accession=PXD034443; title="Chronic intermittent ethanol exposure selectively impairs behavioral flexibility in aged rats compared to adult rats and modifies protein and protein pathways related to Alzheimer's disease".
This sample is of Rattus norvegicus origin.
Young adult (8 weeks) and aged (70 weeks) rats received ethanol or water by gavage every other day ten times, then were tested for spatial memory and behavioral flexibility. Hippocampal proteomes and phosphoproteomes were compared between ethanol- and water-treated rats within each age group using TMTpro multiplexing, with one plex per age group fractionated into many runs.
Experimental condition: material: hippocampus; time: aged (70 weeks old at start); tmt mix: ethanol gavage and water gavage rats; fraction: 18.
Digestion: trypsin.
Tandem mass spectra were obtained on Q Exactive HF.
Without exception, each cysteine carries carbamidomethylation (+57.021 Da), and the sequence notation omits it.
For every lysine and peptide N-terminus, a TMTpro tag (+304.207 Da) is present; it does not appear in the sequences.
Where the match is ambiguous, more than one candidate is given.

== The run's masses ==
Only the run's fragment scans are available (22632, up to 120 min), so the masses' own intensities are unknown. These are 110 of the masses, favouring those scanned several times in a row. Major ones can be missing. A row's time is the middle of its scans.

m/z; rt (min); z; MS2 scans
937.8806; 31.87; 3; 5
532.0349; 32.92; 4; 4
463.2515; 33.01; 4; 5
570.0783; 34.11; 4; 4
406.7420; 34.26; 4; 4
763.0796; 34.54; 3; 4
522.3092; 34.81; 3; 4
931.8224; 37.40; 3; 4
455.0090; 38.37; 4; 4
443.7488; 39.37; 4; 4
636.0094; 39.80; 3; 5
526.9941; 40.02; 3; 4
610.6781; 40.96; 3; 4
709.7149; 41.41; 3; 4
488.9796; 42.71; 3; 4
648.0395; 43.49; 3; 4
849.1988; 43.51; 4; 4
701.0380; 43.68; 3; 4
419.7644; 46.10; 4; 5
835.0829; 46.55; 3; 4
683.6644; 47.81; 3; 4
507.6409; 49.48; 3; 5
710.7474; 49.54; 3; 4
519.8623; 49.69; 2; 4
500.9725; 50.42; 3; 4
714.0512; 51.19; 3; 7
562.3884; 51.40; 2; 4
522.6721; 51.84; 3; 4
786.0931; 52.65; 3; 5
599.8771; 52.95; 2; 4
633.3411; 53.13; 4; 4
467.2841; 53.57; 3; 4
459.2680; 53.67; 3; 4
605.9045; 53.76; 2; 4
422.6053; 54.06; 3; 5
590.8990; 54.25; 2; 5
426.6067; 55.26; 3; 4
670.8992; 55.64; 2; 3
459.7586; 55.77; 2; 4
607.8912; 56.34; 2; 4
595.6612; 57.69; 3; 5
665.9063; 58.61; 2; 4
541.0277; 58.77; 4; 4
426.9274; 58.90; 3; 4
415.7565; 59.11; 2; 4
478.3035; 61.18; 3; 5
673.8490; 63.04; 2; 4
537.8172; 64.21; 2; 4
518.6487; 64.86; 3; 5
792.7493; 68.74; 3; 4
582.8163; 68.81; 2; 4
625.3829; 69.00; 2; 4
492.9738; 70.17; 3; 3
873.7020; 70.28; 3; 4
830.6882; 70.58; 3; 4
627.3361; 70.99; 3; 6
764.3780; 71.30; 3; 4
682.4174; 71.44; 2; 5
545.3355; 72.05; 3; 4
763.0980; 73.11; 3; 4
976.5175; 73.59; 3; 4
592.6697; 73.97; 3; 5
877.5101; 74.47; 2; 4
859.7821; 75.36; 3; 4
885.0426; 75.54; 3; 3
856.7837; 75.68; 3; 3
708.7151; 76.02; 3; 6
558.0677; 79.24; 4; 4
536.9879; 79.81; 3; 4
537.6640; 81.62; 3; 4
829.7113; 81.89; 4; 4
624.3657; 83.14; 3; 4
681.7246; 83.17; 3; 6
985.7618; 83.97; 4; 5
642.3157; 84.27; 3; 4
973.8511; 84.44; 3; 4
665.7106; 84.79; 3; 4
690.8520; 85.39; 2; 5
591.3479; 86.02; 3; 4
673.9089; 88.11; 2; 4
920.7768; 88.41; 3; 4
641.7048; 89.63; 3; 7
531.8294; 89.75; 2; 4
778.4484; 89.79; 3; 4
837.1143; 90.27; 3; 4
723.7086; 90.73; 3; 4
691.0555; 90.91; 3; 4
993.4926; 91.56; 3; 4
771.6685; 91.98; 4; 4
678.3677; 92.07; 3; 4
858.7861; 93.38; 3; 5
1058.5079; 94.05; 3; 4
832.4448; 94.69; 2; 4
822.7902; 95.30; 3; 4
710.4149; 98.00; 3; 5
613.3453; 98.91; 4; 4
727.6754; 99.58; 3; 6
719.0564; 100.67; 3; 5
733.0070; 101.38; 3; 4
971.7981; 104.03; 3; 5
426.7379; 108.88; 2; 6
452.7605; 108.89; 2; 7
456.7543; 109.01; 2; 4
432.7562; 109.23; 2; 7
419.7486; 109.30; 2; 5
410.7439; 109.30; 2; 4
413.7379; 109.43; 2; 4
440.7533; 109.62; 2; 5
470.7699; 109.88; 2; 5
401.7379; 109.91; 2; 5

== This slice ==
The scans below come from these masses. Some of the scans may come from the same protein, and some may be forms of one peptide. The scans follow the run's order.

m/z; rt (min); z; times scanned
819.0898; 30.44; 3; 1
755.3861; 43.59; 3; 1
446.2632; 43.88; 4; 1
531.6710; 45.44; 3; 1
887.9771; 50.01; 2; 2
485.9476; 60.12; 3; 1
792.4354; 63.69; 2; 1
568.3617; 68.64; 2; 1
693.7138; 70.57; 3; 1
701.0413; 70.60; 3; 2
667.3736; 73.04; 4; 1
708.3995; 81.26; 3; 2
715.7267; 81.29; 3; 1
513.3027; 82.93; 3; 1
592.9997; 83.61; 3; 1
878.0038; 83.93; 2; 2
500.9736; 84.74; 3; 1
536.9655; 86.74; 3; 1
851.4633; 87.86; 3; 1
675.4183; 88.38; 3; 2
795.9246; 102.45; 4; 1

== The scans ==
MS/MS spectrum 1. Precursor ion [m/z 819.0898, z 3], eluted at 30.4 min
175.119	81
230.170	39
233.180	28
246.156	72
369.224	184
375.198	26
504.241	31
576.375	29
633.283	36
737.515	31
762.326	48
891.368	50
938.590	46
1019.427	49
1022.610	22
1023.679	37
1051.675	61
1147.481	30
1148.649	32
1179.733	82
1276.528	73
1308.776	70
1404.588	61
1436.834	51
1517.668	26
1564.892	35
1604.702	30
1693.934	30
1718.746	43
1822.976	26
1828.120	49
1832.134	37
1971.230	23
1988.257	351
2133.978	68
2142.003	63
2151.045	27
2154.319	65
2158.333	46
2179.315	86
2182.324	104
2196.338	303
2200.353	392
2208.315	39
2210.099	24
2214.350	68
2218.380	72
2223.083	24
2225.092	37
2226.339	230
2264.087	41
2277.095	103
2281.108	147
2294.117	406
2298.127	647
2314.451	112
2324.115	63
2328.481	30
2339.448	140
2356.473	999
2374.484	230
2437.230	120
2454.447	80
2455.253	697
Matches:
- KNSLQEQQEEEEEAR [99%]
What each peak is:
| m/z | ion |
|---|---|
| 175.119 | y1 |
| 246.156 | y2 |
| 375.198 | y3 |
| 504.241 | y4 |
| 633.283 | y5 |
| 737.515 | b1 |
| 762.326 | y6 |
| 891.368 | y7 |
| 938.590 | b3 |
| 1019.427 | y8 |
| 1023.679 | a4 |
| 1051.675 | b4 |
| 1147.481 | y9 |
| 1179.733 | b5 |
| 1276.528 | y10 |
| 1308.776 | b6 |
| 1404.588 | y11 |
| 1436.834 | b7 |
| 1517.668 | y12 |
| 1564.892 | b8 |
| 1604.702 | y13 |
| 1693.934 | b9 |
| 1718.746 | y14 |
| 1822.976 | b10 |
| 2210.099 | b13 |
| 2455.253 | precursor |

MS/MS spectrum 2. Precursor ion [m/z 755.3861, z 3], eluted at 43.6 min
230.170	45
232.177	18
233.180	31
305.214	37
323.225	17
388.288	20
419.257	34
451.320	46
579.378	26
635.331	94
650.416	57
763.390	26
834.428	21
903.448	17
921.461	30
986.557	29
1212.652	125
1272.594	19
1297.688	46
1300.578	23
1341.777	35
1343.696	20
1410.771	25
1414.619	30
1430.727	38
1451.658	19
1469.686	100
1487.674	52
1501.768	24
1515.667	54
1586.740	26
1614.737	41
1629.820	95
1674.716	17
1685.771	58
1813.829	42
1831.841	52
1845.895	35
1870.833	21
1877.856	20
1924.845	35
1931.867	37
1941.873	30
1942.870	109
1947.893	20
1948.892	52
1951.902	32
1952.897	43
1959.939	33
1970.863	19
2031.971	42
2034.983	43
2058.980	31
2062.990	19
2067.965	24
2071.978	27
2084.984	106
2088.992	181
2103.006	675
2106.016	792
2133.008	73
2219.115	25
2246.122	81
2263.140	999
Matches:
- NTDQASMPENTVAQK, carrying a sodium ion in place of a proton (+21.982 Da) at an undetermined site [90%]
What each peak is:
| m/z | ion |
|---|---|
| 305.214 | intact tag |
| 419.257 | b1 |
| 451.320 | y1 |
| 579.378 | y2 |
| 635.331 | b3 |
| 650.416 | y3 |
| 763.390 | b4 |
| 834.428 | b5 |
| 903.448 | b6-H2O |
| 921.461 | b6 |
| 1212.652 | y8 |
| 1300.578 | b9 |
| 1343.696 | y9 |
| 1414.619 | b10 |
| 1430.727 | y10 |
| 1487.674 | a11 |
| 1501.768 | y11 |
| 1515.667 | b11 |
| 1586.740 | a12 |
| 1614.737 | b12 |
| 1629.820 | y12 |
| 1685.771 | b13 |
| 1813.829 | b14 |
| 1845.895 | y14 |

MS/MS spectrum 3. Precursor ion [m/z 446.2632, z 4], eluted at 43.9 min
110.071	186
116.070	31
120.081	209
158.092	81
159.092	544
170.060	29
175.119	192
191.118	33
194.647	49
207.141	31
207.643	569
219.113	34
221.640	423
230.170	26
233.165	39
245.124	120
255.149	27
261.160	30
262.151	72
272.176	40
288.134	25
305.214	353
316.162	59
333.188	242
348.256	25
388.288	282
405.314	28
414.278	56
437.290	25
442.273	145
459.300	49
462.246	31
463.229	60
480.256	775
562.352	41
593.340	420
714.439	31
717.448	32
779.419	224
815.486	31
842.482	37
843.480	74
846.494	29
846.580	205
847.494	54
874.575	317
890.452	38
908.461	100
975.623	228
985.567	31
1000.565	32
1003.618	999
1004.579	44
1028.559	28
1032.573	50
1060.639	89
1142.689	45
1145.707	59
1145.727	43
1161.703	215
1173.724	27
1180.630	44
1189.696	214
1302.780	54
Matches:
- HKEWLFASR [99%]
What each peak is:
| m/z | ion |
|---|---|
| 110.071 | Imm-H |
| 120.081 | Imm-F |
| 158.092 | y1-NH3 |
| 159.092 | Imm-W |
| 175.119 | y1 |
| 191.118 | int. FA-CO |
| 219.113 | int. FA |
| 221.640 | b1^2 |
| 233.165 | int. LF-CO |
| 245.124 | y2-NH3 |
| 261.160 | int. LF |
| 262.151 | y2 |
| 305.214 | intact tag |
| 316.162 | y3-NH3 |
| 333.188 | y3 |
| 414.278 | a1 |
| 442.273 | b1 |
| 462.246 | y4-H2O |
| 463.229 | y4-NH3 |
| 480.256 | y4 |
| 562.352 | int. KE |
| 593.340 | y5 |
| 779.419 | y6 |
| 846.580 | a2 |
| 874.575 | b2 |
| 890.452 | y7-H2O |
| 908.461 | y7 |
| 975.623 | a3 |
| 1003.618 | b3 |
| 1161.703 | a4 |
| 1189.696 | b4 |
| 1302.780 | b5 |

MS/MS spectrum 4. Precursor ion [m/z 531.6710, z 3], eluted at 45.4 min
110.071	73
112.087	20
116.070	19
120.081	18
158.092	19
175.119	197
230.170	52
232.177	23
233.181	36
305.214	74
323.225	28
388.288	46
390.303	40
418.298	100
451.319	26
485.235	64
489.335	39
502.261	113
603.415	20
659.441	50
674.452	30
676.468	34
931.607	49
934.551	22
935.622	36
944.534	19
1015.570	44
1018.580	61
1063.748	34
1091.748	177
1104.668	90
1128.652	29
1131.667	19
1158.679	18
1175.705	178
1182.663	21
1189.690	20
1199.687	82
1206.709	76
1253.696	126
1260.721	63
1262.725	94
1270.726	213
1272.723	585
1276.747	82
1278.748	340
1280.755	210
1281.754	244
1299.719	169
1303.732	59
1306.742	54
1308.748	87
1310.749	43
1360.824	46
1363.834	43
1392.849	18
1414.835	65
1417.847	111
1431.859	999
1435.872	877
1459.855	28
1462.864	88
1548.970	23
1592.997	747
Matches:
- LAGLKPTER [90%]
What each peak is:
| m/z | ion |
|---|---|
| 112.087 | Imm-R-NH3 |
| 158.092 | y1-NH3 |
| 175.119 | y1 |
| 305.214 | intact tag |
| 390.303 | a1 |
| 418.298 | b1 |
| 485.235 | y4-NH3 |
| 489.335 | b2 |
| 502.261 | y4 |
| 659.441 | b4 |
| 1063.748 | a5 |
| 1091.748 | b5 |
| 1104.668 | y7 |
| 1158.679 | y8-NH3 |
| 1175.705 | y8 |
| 1592.997 | precursor |

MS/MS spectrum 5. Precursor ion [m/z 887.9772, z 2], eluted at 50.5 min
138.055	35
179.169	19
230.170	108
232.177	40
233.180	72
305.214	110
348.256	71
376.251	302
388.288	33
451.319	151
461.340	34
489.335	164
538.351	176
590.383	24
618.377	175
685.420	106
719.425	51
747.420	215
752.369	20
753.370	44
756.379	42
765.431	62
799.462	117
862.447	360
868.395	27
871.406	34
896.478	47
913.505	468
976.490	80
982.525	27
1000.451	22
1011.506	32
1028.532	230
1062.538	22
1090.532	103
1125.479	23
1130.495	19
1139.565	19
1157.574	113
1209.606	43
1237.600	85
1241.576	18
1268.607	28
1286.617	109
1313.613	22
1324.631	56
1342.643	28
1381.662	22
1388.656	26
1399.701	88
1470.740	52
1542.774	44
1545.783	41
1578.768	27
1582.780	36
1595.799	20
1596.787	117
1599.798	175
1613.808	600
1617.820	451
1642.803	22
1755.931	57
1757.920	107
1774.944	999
Matches:
- AIEEN(+0.98)NNFSK [95%]
What each peak is:
| m/z | ion |
|---|---|
| 305.214 | intact tag |
| 348.256 | a1 |
| 376.251 | b1 |
| 451.319 | y1 |
| 461.340 | a2 |
| 489.335 | b2 |
| 538.351 | y2 |
| 590.383 | a3 |
| 618.377 | b3 |
| 685.420 | y3 |
| 719.425 | a4 |
| 747.420 | b4 |
| 799.462 | y4 |
| 862.447 | b5 |
| 896.478 | y5-NH3 |
| 913.505 | y5 |
| 976.490 | b6 |
| 1011.506 | y6-NH3 |
| 1028.532 | y6 |
| 1062.538 | a7 |
| 1090.532 | b7 |
| 1139.565 | y7-H2O |
| 1157.574 | y7 |
| 1209.606 | a8 |
| 1237.600 | b8 |
| 1268.607 | y8-H2O |
| 1286.617 | y8 |
| 1324.631 | b9 |
| 1399.701 | y9 |
| 1774.944 | precursor |

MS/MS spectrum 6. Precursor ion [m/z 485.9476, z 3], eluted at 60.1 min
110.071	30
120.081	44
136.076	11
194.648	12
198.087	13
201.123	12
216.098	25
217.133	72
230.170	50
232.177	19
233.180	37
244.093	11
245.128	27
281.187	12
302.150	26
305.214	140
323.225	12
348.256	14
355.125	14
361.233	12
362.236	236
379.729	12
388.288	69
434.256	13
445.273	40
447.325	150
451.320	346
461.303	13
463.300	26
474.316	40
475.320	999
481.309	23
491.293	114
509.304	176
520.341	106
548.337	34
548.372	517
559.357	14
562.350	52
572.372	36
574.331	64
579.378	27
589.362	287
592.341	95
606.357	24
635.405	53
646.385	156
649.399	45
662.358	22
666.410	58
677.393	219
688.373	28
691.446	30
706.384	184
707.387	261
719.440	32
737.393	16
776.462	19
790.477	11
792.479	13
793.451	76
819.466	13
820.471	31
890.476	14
Matches:
- GLPFGCS(-18.01)K [90%]
What each peak is:
| m/z | ion |
|---|---|
| 120.081 | Imm-F |
| 302.150 | int. PFG |
| 305.214 | intact tag |
| 362.236 | b1 |
| 447.325 | a2 |
| 451.320 | y1 |
| 475.320 | b2 |
| 520.341 | y2 |
| 572.372 | b3 |
| 662.358 | y3-H2O |
| 691.446 | a4 |
| 719.440 | b4 |
| 737.393 | y4 |
| 776.462 | b5 |

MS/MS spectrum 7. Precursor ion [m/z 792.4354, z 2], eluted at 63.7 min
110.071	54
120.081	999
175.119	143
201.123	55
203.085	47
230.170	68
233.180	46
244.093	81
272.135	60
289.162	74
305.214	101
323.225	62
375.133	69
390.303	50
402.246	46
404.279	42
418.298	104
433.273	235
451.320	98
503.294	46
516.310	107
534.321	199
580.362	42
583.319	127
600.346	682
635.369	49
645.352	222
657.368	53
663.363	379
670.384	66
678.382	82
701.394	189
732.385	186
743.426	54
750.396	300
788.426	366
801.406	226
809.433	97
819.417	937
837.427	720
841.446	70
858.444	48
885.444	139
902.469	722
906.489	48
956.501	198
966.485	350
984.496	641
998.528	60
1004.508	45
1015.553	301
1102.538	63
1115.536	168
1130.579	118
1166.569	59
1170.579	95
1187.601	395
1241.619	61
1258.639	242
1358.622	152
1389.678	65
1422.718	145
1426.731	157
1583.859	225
Matches:
- IMEYYEK [90%]
What each peak is:
| m/z | ion |
|---|---|
| 305.214 | intact tag |
| 390.303 | a1 |
| 418.298 | b1 |
| 451.320 | y1 |
| 580.362 | y2 |
| 678.382 | b3 |
| 743.426 | y3 |
| 841.446 | b4 |
| 906.489 | y4 |
| 1004.508 | b5 |
| 1115.536 | b6-H2O |
| 1166.569 | y6 |
| 1583.859 | precursor |
Apparently also in the isolation window: QTESSFMAGDINSTPTLNR (3+, m/z 791.73): y1 175.119, y2 289.162, y3 402.246, y4 503.294, b2 534.321, y5 600.346, b3 663.363, y6 701.394, b4 750.396, y7 788.426, b5 837.427, y8 902.469, b6 984.496, y9 1015.553, y10 1130.579, y11 1187.601, y12 1258.639, b10 1358.622, y13 1389.678

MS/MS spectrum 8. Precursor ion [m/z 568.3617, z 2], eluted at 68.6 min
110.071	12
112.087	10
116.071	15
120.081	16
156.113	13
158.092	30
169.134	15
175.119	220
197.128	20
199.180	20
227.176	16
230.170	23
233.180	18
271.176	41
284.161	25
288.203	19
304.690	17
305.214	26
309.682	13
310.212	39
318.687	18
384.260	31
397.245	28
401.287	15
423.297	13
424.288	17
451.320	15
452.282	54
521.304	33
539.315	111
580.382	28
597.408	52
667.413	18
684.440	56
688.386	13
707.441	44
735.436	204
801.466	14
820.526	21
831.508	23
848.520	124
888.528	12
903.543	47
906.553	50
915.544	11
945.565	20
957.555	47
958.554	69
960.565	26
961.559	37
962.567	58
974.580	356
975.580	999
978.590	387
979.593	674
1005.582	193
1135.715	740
Matches:
- FSPVLIR [99%]
What each peak is:
| m/z | ion |
|---|---|
| 112.087 | Imm-R-NH3 |
| 120.081 | Imm-F |
| 158.092 | y1-NH3 |
| 175.119 | y1 |
| 271.176 | y2-NH3 |
| 284.161 | int. SPV |
| 288.203 | y2 |
| 305.214 | intact tag |
| 310.212 | int. PVL |
| 384.260 | y3-NH3 |
| 397.245 | int. SPVL |
| 401.287 | y3 |
| 423.297 | int. PVLI |
| 424.288 | a1 |
| 452.282 | b1 |
| 521.304 | b2-H2O |
| 539.315 | b2 |
| 580.382 | y5-NH3 |
| 597.408 | y5 |
| 667.413 | y6-NH3 |
| 684.440 | y6 |
| 707.441 | a4 |
| 735.436 | b4 |
| 820.526 | a5 |
| 848.520 | b5 |
| 1135.715 | precursor |

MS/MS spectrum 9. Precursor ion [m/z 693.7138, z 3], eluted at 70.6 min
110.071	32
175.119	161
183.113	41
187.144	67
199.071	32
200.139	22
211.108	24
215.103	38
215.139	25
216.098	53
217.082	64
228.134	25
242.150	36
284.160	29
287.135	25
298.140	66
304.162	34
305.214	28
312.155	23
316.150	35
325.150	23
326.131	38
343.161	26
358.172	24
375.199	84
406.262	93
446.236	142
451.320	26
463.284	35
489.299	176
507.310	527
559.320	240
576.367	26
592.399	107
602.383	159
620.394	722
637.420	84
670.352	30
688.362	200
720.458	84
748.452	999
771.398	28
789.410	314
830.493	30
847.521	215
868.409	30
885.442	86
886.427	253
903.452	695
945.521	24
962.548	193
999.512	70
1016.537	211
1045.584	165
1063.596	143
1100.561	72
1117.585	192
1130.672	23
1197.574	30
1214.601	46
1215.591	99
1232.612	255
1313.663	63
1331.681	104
Matches:
- TTLQVDTLNTELAAER [99%]
What each peak is:
| m/z | ion |
|---|---|
| 175.119 | y1 |
| 187.144 | int. TL-CO |
| 199.071 | int. DT-H2O |
| 200.139 | int. QV-CO |
| 215.103 | int. VD |
| 215.139 | int. TL |
| 216.098 | int. NT |
| 217.082 | int. DT |
| 228.134 | int. QV |
| 242.150 | int. LQ |
| 287.135 | y2-NH3 |
| 298.140 | int. VDT-H2O |
| 304.162 | y2 |
| 305.214 | intact tag |
| 316.150 | int. VDT |
| 343.161 | int. QVD |
| 358.172 | y3-NH3 |
| 375.199 | y3 |
| 406.262 | b1 |
| 446.236 | y4 |
| 489.299 | b2-H2O |
| 507.310 | b2 |
| 559.320 | y5 |
| 592.399 | a3 |
| 602.383 | b3-H2O |
| 620.394 | b3 |
| 670.352 | y6-H2O |
| 688.362 | y6 |
| 720.458 | a4 |
| 748.452 | b4 |
| 771.398 | y7-H2O |
| 789.410 | y7 |
| 830.493 | b5-NH3 |
| 847.521 | b5 |
| 885.442 | y8-H2O |
| 886.427 | y8-NH3 |
| 903.452 | y8 |
| 945.521 | b6-NH3 |
| 962.548 | b6 |
| 999.512 | y9-NH3 |
| 1016.537 | y9 |
| 1045.584 | b7-H2O |
| 1063.596 | b7 |
| 1100.561 | y10-NH3 |
| 1117.585 | y10 |
| 1214.601 | y11-H2O |
| 1215.591 | y11-NH3 |
| 1232.612 | y11 |
| 1313.663 | y12-H2O |
| 1331.681 | y12 |

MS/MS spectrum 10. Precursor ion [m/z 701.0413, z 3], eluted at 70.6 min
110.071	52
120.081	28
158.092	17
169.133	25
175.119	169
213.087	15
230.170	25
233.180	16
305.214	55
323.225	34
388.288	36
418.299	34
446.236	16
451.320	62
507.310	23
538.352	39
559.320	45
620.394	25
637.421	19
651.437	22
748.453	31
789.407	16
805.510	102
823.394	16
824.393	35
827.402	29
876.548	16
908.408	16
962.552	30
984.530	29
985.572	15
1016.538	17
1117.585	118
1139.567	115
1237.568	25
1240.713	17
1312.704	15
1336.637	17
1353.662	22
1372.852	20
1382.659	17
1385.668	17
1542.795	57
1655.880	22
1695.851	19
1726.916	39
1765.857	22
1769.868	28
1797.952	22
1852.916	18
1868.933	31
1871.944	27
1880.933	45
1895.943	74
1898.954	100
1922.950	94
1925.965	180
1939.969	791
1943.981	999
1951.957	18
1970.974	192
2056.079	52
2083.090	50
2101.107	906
Matches:
- TTLQVDTLNTELAAER + a sodium ion in place of a proton (+21.982 Da) (site open) [40%]
What each peak is:
| m/z | ion |
|---|---|
| 158.092 | y1-NH3 |
| 175.119 | y1 |
| 305.214 | intact tag |
| 446.236 | y4 |
| 507.310 | b2 |
| 559.320 | y5 |
| 620.394 | b3 |
| 748.453 | b4 |
| 789.407 | y7 |
| 984.530 | b6 |
| 1016.538 | y9 |
| 1117.585 | y10 |
| 1237.568 | y11-NH3 |
| 1312.704 | b9 |
| 1336.637 | y12-NH3 |
| 1353.662 | y12 |
| 1542.795 | b11 |
| 1655.880 | b12 |
| 1695.851 | y15 |
| 1726.916 | b13 |
| 1797.952 | b14 |
| 2101.107 | precursor |

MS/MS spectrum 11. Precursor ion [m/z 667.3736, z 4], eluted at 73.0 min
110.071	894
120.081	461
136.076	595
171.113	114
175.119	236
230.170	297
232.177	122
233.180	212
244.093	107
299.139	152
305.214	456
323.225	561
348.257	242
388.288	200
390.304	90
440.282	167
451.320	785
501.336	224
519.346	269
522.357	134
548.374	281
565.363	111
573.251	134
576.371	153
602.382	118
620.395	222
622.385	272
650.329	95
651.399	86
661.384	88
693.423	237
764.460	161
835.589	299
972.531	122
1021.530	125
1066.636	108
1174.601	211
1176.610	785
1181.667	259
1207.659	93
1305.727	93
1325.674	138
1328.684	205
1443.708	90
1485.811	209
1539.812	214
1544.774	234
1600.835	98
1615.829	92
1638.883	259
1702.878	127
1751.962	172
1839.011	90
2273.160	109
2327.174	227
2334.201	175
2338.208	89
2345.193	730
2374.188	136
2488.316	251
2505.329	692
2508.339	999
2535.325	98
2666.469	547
Matches:
- KVDDDLGTIEGLEEAK, carrying a sodium ion in place of a proton (+21.982 Da) at an undetermined site [40%]
What each peak is:
| m/z | ion |
|---|---|
| 305.214 | intact tag |
| 451.320 | y1 |
| 522.357 | y2 |
| 651.399 | y3 |
| 972.531 | y6 |
| 1066.636 | b4 |
| 1181.667 | b5 |
| 1485.811 | y11 |
| 1600.835 | y12 |
| 1751.962 | b11 |
| 2666.469 | precursor |

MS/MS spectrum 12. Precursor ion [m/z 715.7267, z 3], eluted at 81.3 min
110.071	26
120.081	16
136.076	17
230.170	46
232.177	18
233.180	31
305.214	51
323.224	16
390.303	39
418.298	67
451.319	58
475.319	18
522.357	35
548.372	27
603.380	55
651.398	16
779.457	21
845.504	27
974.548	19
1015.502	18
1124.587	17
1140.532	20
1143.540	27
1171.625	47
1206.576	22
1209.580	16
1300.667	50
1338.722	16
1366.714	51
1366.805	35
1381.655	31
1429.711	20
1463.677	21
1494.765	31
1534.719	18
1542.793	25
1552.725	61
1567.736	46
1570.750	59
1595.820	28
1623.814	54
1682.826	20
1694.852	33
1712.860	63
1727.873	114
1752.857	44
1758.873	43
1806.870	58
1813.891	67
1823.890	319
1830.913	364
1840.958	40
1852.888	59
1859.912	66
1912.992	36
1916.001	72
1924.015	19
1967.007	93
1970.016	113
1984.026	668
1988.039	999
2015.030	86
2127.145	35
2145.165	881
Matches:
- IGQLEEQLEQEAK with a sodium ion in place of a proton (+21.982 Da) (unlocalised) [40%]
What each peak is:
| m/z | ion |
|---|---|
| 305.214 | intact tag |
| 390.303 | a1 |
| 418.298 | b1 |
| 451.319 | y1 |
| 475.319 | b2 |
| 522.357 | y2 |
| 603.380 | b3 |
| 651.398 | y3 |
| 779.457 | y4 |
| 845.504 | b5 |
| 974.548 | b6 |
| 1171.625 | y7 |
| 1300.667 | y8 |
| 1338.722 | a9 |
| 1366.714 | b9 |
| 1429.711 | y9 |
| 1494.765 | b10 |
| 1542.793 | y10 |
| 1595.820 | a11 |
| 1623.814 | b11 |
| 1694.852 | b12 |
| 1727.873 | y12 |
| 2145.165 | precursor |

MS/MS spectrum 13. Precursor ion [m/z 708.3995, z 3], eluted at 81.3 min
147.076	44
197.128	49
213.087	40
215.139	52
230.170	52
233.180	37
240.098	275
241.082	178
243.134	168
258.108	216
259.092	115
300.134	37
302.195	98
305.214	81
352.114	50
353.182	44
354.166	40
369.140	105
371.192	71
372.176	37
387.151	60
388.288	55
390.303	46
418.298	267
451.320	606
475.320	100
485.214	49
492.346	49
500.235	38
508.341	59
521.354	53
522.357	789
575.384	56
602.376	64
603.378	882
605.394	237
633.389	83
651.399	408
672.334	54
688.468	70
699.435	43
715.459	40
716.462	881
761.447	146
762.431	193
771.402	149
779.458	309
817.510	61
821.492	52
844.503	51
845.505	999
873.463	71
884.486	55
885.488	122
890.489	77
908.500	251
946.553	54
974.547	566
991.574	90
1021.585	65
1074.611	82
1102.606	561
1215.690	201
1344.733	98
Matches:
- IGQLEEQLEQEAK [99%]
What each peak is:
| m/z | ion |
|---|---|
| 215.139 | int. LE-CO |
| 240.098 | int. EQ-H2O |
| 241.082 | int. EE-H2O |
| 243.134 | int. LE |
| 258.108 | int. EQ |
| 259.092 | int. EE |
| 305.214 | intact tag |
| 353.182 | int. QLE-H2O |
| 354.166 | int. LEE-H2O |
| 369.140 | int. EEQ-H2O |
| 371.192 | int. QLE |
| 372.176 | int. LEE |
| 387.151 | int. EEQ |
| 390.303 | a1 |
| 418.298 | b1 |
| 451.320 | y1 |
| 475.320 | b2 |
| 500.235 | int. QLEE |
| 522.357 | y2 |
| 575.384 | a3 |
| 603.378 | b3 |
| 633.389 | y3-H2O |
| 651.399 | y3 |
| 688.468 | a4 |
| 699.435 | b4-NH3 |
| 716.462 | b4 |
| 761.447 | y4-H2O |
| 762.431 | y4-NH3 |
| 779.458 | y4 |
| 817.510 | a5 |
| 845.505 | b5 |
| 890.489 | y5-H2O |
| 908.500 | y5 |
| 946.553 | a6 |
| 974.547 | b6 |
| 1021.585 | y6 |
| 1074.611 | a7 |
| 1102.606 | b7 |
| 1215.690 | b8 |
| 1344.733 | b9 |

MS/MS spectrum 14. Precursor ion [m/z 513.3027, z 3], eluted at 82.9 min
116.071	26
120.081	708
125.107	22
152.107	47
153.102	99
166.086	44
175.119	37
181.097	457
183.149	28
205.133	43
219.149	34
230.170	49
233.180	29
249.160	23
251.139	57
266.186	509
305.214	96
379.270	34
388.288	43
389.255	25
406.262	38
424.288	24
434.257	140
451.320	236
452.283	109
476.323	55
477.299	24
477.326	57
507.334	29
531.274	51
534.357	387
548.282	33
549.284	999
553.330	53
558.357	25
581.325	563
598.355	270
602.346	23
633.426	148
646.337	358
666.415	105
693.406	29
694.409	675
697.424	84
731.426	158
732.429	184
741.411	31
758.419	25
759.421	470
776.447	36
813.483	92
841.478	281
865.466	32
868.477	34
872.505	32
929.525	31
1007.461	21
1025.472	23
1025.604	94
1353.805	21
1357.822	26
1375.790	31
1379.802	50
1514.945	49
Matches:
- FELFVM(+15.99)K [99%]
What each peak is:
| m/z | ion |
|---|---|
| 120.081 | Imm-F |
| 305.214 | intact tag |
| 424.288 | a1 |
| 451.320 | y1 |
| 452.283 | b1 |
| 534.357 | y2-CH4SO |
| 553.330 | a2 |
| 581.325 | b2 |
| 598.355 | y2 |
| 633.426 | y3-CH4SO |
| 666.415 | a3 |
| 694.409 | b3 |
| 697.424 | y3 |
| 813.483 | a4 |
| 841.478 | b4 |

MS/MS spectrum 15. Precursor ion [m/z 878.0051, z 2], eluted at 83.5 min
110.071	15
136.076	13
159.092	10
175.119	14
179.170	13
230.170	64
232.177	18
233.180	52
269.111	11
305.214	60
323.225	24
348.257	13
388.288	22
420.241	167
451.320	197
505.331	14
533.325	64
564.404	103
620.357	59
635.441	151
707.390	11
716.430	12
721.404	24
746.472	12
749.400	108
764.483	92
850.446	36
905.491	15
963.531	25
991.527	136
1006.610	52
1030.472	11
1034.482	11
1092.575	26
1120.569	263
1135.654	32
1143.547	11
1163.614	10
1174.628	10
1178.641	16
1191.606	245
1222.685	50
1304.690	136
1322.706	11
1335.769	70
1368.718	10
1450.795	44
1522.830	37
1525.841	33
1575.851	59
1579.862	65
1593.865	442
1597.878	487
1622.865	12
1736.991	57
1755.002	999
Matches:
- DLSEELEALK [99%]
What each peak is:
| m/z | ion |
|---|---|
| 305.214 | intact tag |
| 420.241 | b1 |
| 451.320 | y1 |
| 505.331 | a2 |
| 533.325 | b2 |
| 564.404 | y2 |
| 620.357 | b3 |
| 635.441 | y3 |
| 721.404 | a4 |
| 746.472 | y4-H2O |
| 749.400 | b4 |
| 764.483 | y4 |
| 963.531 | a6 |
| 991.527 | b6 |
| 1006.610 | y6 |
| 1092.575 | a7 |
| 1120.569 | b7 |
| 1135.654 | y7 |
| 1163.614 | a8 |
| 1191.606 | b8 |
| 1222.685 | y8 |
| 1304.690 | b9 |
| 1335.769 | y9 |
| 1755.002 | precursor |

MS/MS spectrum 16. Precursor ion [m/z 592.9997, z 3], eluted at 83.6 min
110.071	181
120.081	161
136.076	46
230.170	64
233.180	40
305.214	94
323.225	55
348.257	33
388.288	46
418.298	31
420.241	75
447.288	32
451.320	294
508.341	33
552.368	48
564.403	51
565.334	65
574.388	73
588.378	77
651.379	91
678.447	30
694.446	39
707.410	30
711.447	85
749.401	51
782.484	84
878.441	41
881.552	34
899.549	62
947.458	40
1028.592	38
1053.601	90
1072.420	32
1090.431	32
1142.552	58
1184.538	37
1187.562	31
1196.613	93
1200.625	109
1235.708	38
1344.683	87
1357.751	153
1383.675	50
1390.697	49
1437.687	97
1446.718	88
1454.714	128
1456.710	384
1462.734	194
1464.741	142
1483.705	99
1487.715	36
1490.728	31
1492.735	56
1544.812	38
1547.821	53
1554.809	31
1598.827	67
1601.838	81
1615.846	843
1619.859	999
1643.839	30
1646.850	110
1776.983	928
Matches:
- DLSEELEALK, carrying a sodium ion in place of a proton (+21.982 Da) at an undetermined site [40%]
What each peak is:
| m/z | ion |
|---|---|
| 305.214 | intact tag |
| 420.241 | b1 |
| 451.320 | y1 |
| 564.403 | y2 |
| 749.401 | b4 |
| 878.441 | b5 |
| 899.549 | y5 |
| 1028.592 | y6 |
| 1142.552 | b7 |
| 1357.751 | y9 |
| 1776.983 | precursor |

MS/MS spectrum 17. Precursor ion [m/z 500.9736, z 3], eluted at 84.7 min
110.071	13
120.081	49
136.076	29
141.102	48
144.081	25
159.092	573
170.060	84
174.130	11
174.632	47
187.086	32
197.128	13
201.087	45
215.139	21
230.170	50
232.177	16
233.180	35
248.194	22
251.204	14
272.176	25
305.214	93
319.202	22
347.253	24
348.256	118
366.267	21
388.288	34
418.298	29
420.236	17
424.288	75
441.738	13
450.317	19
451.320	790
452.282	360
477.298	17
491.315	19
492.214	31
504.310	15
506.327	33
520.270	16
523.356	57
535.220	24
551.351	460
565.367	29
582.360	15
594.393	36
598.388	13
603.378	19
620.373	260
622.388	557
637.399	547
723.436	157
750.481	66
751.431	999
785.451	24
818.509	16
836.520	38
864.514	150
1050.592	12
Matches:
- FVAELWK [99%]
What each peak is:
| m/z | ion |
|---|---|
| 120.081 | Imm-F |
| 159.092 | Imm-W |
| 201.087 | int. AE |
| 305.214 | intact tag |
| 319.202 | y2^2 |
| 424.288 | a1 |
| 451.320 | y1 |
| 452.282 | b1 |
| 523.356 | a2 |
| 551.351 | b2 |
| 594.393 | a3 |
| 620.373 | y2-NH3 |
| 622.388 | b3 |
| 637.399 | y2 |
| 723.436 | a4 |
| 750.481 | y3 |
| 751.431 | b4 |
| 836.520 | a5 |
| 864.514 | b5 |
| 1050.592 | b6 |

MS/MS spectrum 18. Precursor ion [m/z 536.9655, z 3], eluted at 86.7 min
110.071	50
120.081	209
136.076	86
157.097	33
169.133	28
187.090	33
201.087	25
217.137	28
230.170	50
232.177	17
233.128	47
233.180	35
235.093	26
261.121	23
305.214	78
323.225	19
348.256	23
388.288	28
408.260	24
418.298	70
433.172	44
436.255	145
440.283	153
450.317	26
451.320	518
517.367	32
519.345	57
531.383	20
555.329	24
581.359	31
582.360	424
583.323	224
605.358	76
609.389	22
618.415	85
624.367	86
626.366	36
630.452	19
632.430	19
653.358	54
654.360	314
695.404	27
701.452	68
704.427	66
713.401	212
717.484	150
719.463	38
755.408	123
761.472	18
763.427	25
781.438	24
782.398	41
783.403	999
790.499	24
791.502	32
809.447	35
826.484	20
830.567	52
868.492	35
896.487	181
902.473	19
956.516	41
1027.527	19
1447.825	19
Matches:
- MFAEIMMK [99%]
What each peak is:
| m/z | ion |
|---|---|
| 120.081 | Imm-F |
| 201.087 | int. AE |
| 305.214 | intact tag |
| 408.260 | a1 |
| 436.255 | b1 |
| 451.320 | y1 |
| 555.329 | a2 |
| 582.360 | y2 |
| 583.323 | b2 |
| 626.366 | a3 |
| 654.360 | b3 |
| 713.401 | y3 |
| 755.408 | a4 |
| 783.403 | b4 |
| 826.484 | y4 |
| 868.492 | a5 |
| 896.487 | b5 |
| 1027.527 | b6 |

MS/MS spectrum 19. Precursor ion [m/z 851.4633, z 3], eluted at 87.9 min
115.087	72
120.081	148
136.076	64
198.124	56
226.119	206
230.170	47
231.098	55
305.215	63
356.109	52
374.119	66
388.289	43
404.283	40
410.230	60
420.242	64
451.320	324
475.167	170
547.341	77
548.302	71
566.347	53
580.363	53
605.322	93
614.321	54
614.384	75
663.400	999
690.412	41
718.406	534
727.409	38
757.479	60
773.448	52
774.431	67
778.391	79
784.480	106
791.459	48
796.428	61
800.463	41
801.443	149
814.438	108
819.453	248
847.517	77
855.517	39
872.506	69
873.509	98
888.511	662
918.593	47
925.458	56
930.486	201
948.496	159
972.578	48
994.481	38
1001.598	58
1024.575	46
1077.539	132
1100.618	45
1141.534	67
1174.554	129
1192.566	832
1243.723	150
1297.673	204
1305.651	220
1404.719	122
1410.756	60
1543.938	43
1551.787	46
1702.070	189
Matches:
- DQGLTEEDIVFLPQPDK [99%]
What each peak is:
| m/z | ion |
|---|---|
| 120.081 | Imm-F |
| 198.124 | int. PQ-CO |
| 226.119 | int. PQ |
| 231.098 | int. TE |
| 305.215 | intact tag |
| 356.109 | int. EED-H2O |
| 374.119 | int. EED |
| 420.242 | b1 |
| 451.320 | y1 |
| 475.167 | int. TEED |
| 548.302 | b2 |
| 566.347 | y2 |
| 605.322 | b3 |
| 663.400 | y3 |
| 690.412 | a4 |
| 718.406 | b4 |
| 773.448 | y4-H2O |
| 774.431 | y4-NH3 |
| 791.459 | y4 |
| 801.443 | b5-H2O |
| 819.453 | b5 |
| 888.511 | y5 |
| 930.486 | b6-H2O |
| 948.496 | b6 |
| 1001.598 | y6 |
| 1077.539 | b7 |
| 1174.554 | b8-H2O |
| 1192.566 | b8 |
| 1305.651 | b9 |
| 1404.719 | b10 |
| 1551.787 | b11 |

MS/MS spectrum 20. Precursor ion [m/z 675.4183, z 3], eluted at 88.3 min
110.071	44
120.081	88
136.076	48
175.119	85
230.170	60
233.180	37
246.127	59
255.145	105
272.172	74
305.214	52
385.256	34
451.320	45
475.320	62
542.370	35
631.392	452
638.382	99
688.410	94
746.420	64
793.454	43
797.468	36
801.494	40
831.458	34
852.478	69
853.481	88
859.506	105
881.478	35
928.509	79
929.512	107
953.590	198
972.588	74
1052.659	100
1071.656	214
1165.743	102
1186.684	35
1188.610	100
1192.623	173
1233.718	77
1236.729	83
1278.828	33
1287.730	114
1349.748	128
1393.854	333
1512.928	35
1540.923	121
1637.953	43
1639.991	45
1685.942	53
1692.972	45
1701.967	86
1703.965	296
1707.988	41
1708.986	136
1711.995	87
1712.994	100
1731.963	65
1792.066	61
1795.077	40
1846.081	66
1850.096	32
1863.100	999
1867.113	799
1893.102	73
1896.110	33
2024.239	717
Matches:
- KTDVILDFVLPR [99%]
What each peak is:
| m/z | ion |
|---|---|
| 120.081 | Imm-F |
| 175.119 | y1 |
| 255.145 | y2-NH3 |
| 272.172 | y2 |
| 305.214 | intact tag |
| 385.256 | y3 |
| 631.392 | y5 |
| 746.420 | y6 |
| 859.506 | y7 |
| 953.590 | b3 |
| 972.588 | y8 |
| 1052.659 | b4 |
| 1071.656 | y9 |
| 1165.743 | b5 |
| 1186.684 | y10 |
| 1278.828 | b6 |
| 1287.730 | y11 |
| 1393.854 | b7 |
| 1512.928 | a8 |
| 1540.923 | b8 |
| 1639.991 | b9 |
| 2024.239 | precursor |

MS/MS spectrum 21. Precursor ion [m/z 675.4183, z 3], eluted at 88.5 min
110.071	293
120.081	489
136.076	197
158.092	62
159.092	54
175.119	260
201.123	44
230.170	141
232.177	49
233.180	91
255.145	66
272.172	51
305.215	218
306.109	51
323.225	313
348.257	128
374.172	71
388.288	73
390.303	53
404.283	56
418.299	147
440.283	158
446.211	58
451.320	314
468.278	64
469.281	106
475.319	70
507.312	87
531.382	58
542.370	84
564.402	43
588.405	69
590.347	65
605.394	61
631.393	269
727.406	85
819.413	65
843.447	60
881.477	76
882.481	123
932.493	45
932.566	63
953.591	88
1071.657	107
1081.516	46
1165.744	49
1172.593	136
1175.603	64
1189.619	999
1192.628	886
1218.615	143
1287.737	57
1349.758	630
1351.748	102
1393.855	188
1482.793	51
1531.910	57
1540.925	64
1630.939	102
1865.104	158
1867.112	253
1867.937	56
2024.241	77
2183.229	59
The same precursor as scan 20 and at about the same time. Shared peaks include scan 20's b5, b7, b8, y1, y2, y5, y9 and y11.
Matches:
- KTDVILDFVLPR [99%]
What each peak is:
| m/z | ion |
|---|---|
| 120.081 | Imm-F |
| 158.092 | y1-NH3 |
| 175.119 | y1 |
| 255.145 | y2-NH3 |
| 272.172 | y2 |
| 305.215 | intact tag |
| 631.393 | y5 |
| 953.591 | b3 |
| 1071.657 | y9 |
| 1165.744 | b5 |
| 1287.737 | y11 |
| 1393.855 | b7 |
| 1540.925 | b8 |
| 2024.241 | precursor |

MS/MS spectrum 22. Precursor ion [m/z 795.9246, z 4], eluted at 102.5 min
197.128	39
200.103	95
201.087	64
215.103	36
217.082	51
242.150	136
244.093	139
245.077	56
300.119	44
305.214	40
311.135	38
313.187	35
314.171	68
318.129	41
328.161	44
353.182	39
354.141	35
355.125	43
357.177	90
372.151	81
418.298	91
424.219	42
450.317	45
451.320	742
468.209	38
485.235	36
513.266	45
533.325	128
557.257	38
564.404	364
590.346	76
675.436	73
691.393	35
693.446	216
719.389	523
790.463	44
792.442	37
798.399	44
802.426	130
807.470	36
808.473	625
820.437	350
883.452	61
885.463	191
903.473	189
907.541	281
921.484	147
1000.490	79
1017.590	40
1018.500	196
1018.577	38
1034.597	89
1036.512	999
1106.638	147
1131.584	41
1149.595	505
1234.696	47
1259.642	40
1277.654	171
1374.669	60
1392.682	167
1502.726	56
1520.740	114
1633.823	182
Matches:
- LDGETTDLQDQIAELQAQVDELK [99%]
What each peak is:
| m/z | ion |
|---|---|
| 200.103 | int. QA |
| 201.087 | int. AE |
| 215.103 | int. VD |
| 217.082 | int. TD |
| 242.150 | int. LQ |
| 244.093 | int. QD |
| 245.077 | int. DE |
| 300.119 | int. TTD-H2O |
| 305.214 | intact tag |
| 313.187 | int. QIA |
| 314.171 | int. IAE |
| 318.129 | int. TTD |
| 328.161 | int. QAQ |
| 357.177 | int. DLQ |
| 372.151 | int. QDQ |
| 418.298 | b1 |
| 451.320 | y1 |
| 485.235 | int. LQDQ |
| 533.325 | b2 |
| 564.404 | y2 |
| 590.346 | b3 |
| 675.436 | y3-H2O |
| 691.393 | a4 |
| 693.446 | y3 |
| 719.389 | b4 |
| 790.463 | y4-H2O |
| 792.442 | a5 |
| 802.426 | b5-H2O |
| 808.473 | y4 |
| 820.437 | b5 |
| 903.473 | b6-H2O |
| 907.541 | y5 |
| 921.484 | b6 |
| 1017.590 | y6-H2O |
| 1018.500 | b7-H2O |
| 1018.577 | y6-NH3 |
| 1036.512 | b7 |
| 1106.638 | y7 |
| 1131.584 | b8-H2O |
| 1149.595 | b8 |
| 1234.696 | y8 |
| 1259.642 | b9-H2O |
| 1277.654 | b9 |
| 1374.669 | b10-H2O |
| 1392.682 | b10 |
| 1502.726 | b11-H2O |
| 1520.740 | b11 |
| 1633.823 | b12 |

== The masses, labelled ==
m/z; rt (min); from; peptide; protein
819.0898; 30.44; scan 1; KNSLQEQQEEEEEAR; Myh10
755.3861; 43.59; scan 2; NTDQASMPENTVAQK plus a sodium ion in place of a proton (+21.982 Da), site not determined; Myh10
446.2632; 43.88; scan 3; HKEWLFASR; Vps18
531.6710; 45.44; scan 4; LAGLKPTER; Vps18
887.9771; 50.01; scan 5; AIEEN(+0.98)NNFSK; Stmn1 (or a close relative)
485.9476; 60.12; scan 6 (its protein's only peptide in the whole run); GLPFGCS(-18.01)K; Hnrnph1 (rests on one peptide)
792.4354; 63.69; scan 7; IMEYYEK; Atp6v1e1
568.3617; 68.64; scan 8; FSPVLIR; Vps18
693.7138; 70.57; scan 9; TTLQVDTLNTELAAER; Myh10
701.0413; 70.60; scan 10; TTLQVDTLNTELAAER with a sodium ion in place of a proton (+21.982 Da) (unlocalised) (only a guess); Myh10, if the peptide is right
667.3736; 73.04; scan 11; KVDDDLGTIEGLEEAK plus a sodium ion in place of a proton (+21.982 Da), site not determined (only a guess); Myh10, if the peptide is right
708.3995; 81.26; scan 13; IGQLEEQLEQEAK; Myh10
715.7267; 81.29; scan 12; IGQLEEQLEQEAK and a sodium ion in place of a proton (+21.982 Da), position not fixed by the fragments (only a guess); Myh10, if the peptide is right
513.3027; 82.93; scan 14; FELFVM(+15.99)K; Kars1
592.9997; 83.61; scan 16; DLSEELEALK, carrying a sodium ion in place of a proton (+21.982 Da) at an undetermined site (only a guess); Myh10, if the peptide is right
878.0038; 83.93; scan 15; DLSEELEALK; Myh10
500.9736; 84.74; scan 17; FVAELWK; Myh10
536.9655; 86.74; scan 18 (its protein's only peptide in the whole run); MFAEIMMK; Prpf31 (rests on one peptide)
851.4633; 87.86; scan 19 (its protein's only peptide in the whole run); DQGLTEEDIVFLPQPDK; Ptgds (rests on one peptide)
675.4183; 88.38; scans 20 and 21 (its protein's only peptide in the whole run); KTDVILDFVLPR; Lyst (rests on one peptide)
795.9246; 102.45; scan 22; LDGETTDLQDQIAELQAQVDELK; Myh10

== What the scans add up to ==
- Scans 1, 2, 9, 13, 15, 17 and 22: 7 peptides of Myosin-10 (Myh10, Q9JLT0). These scans cover residues 366-380, 614-620, 1060-1082, 1143-1152, 1345-1359, 1762-1777 and 1823-1835 of its 1976 residues. Scans 10, 11, 12 and 16 may belong here too.
- Scans 3, 4 and 8: 3 peptides of Vacuolar protein sorting-associated protein 18 homolog (Vps18, F7F0E9). These scans cover residues 477-485, 532-540 and 598-604 of its 973 residues.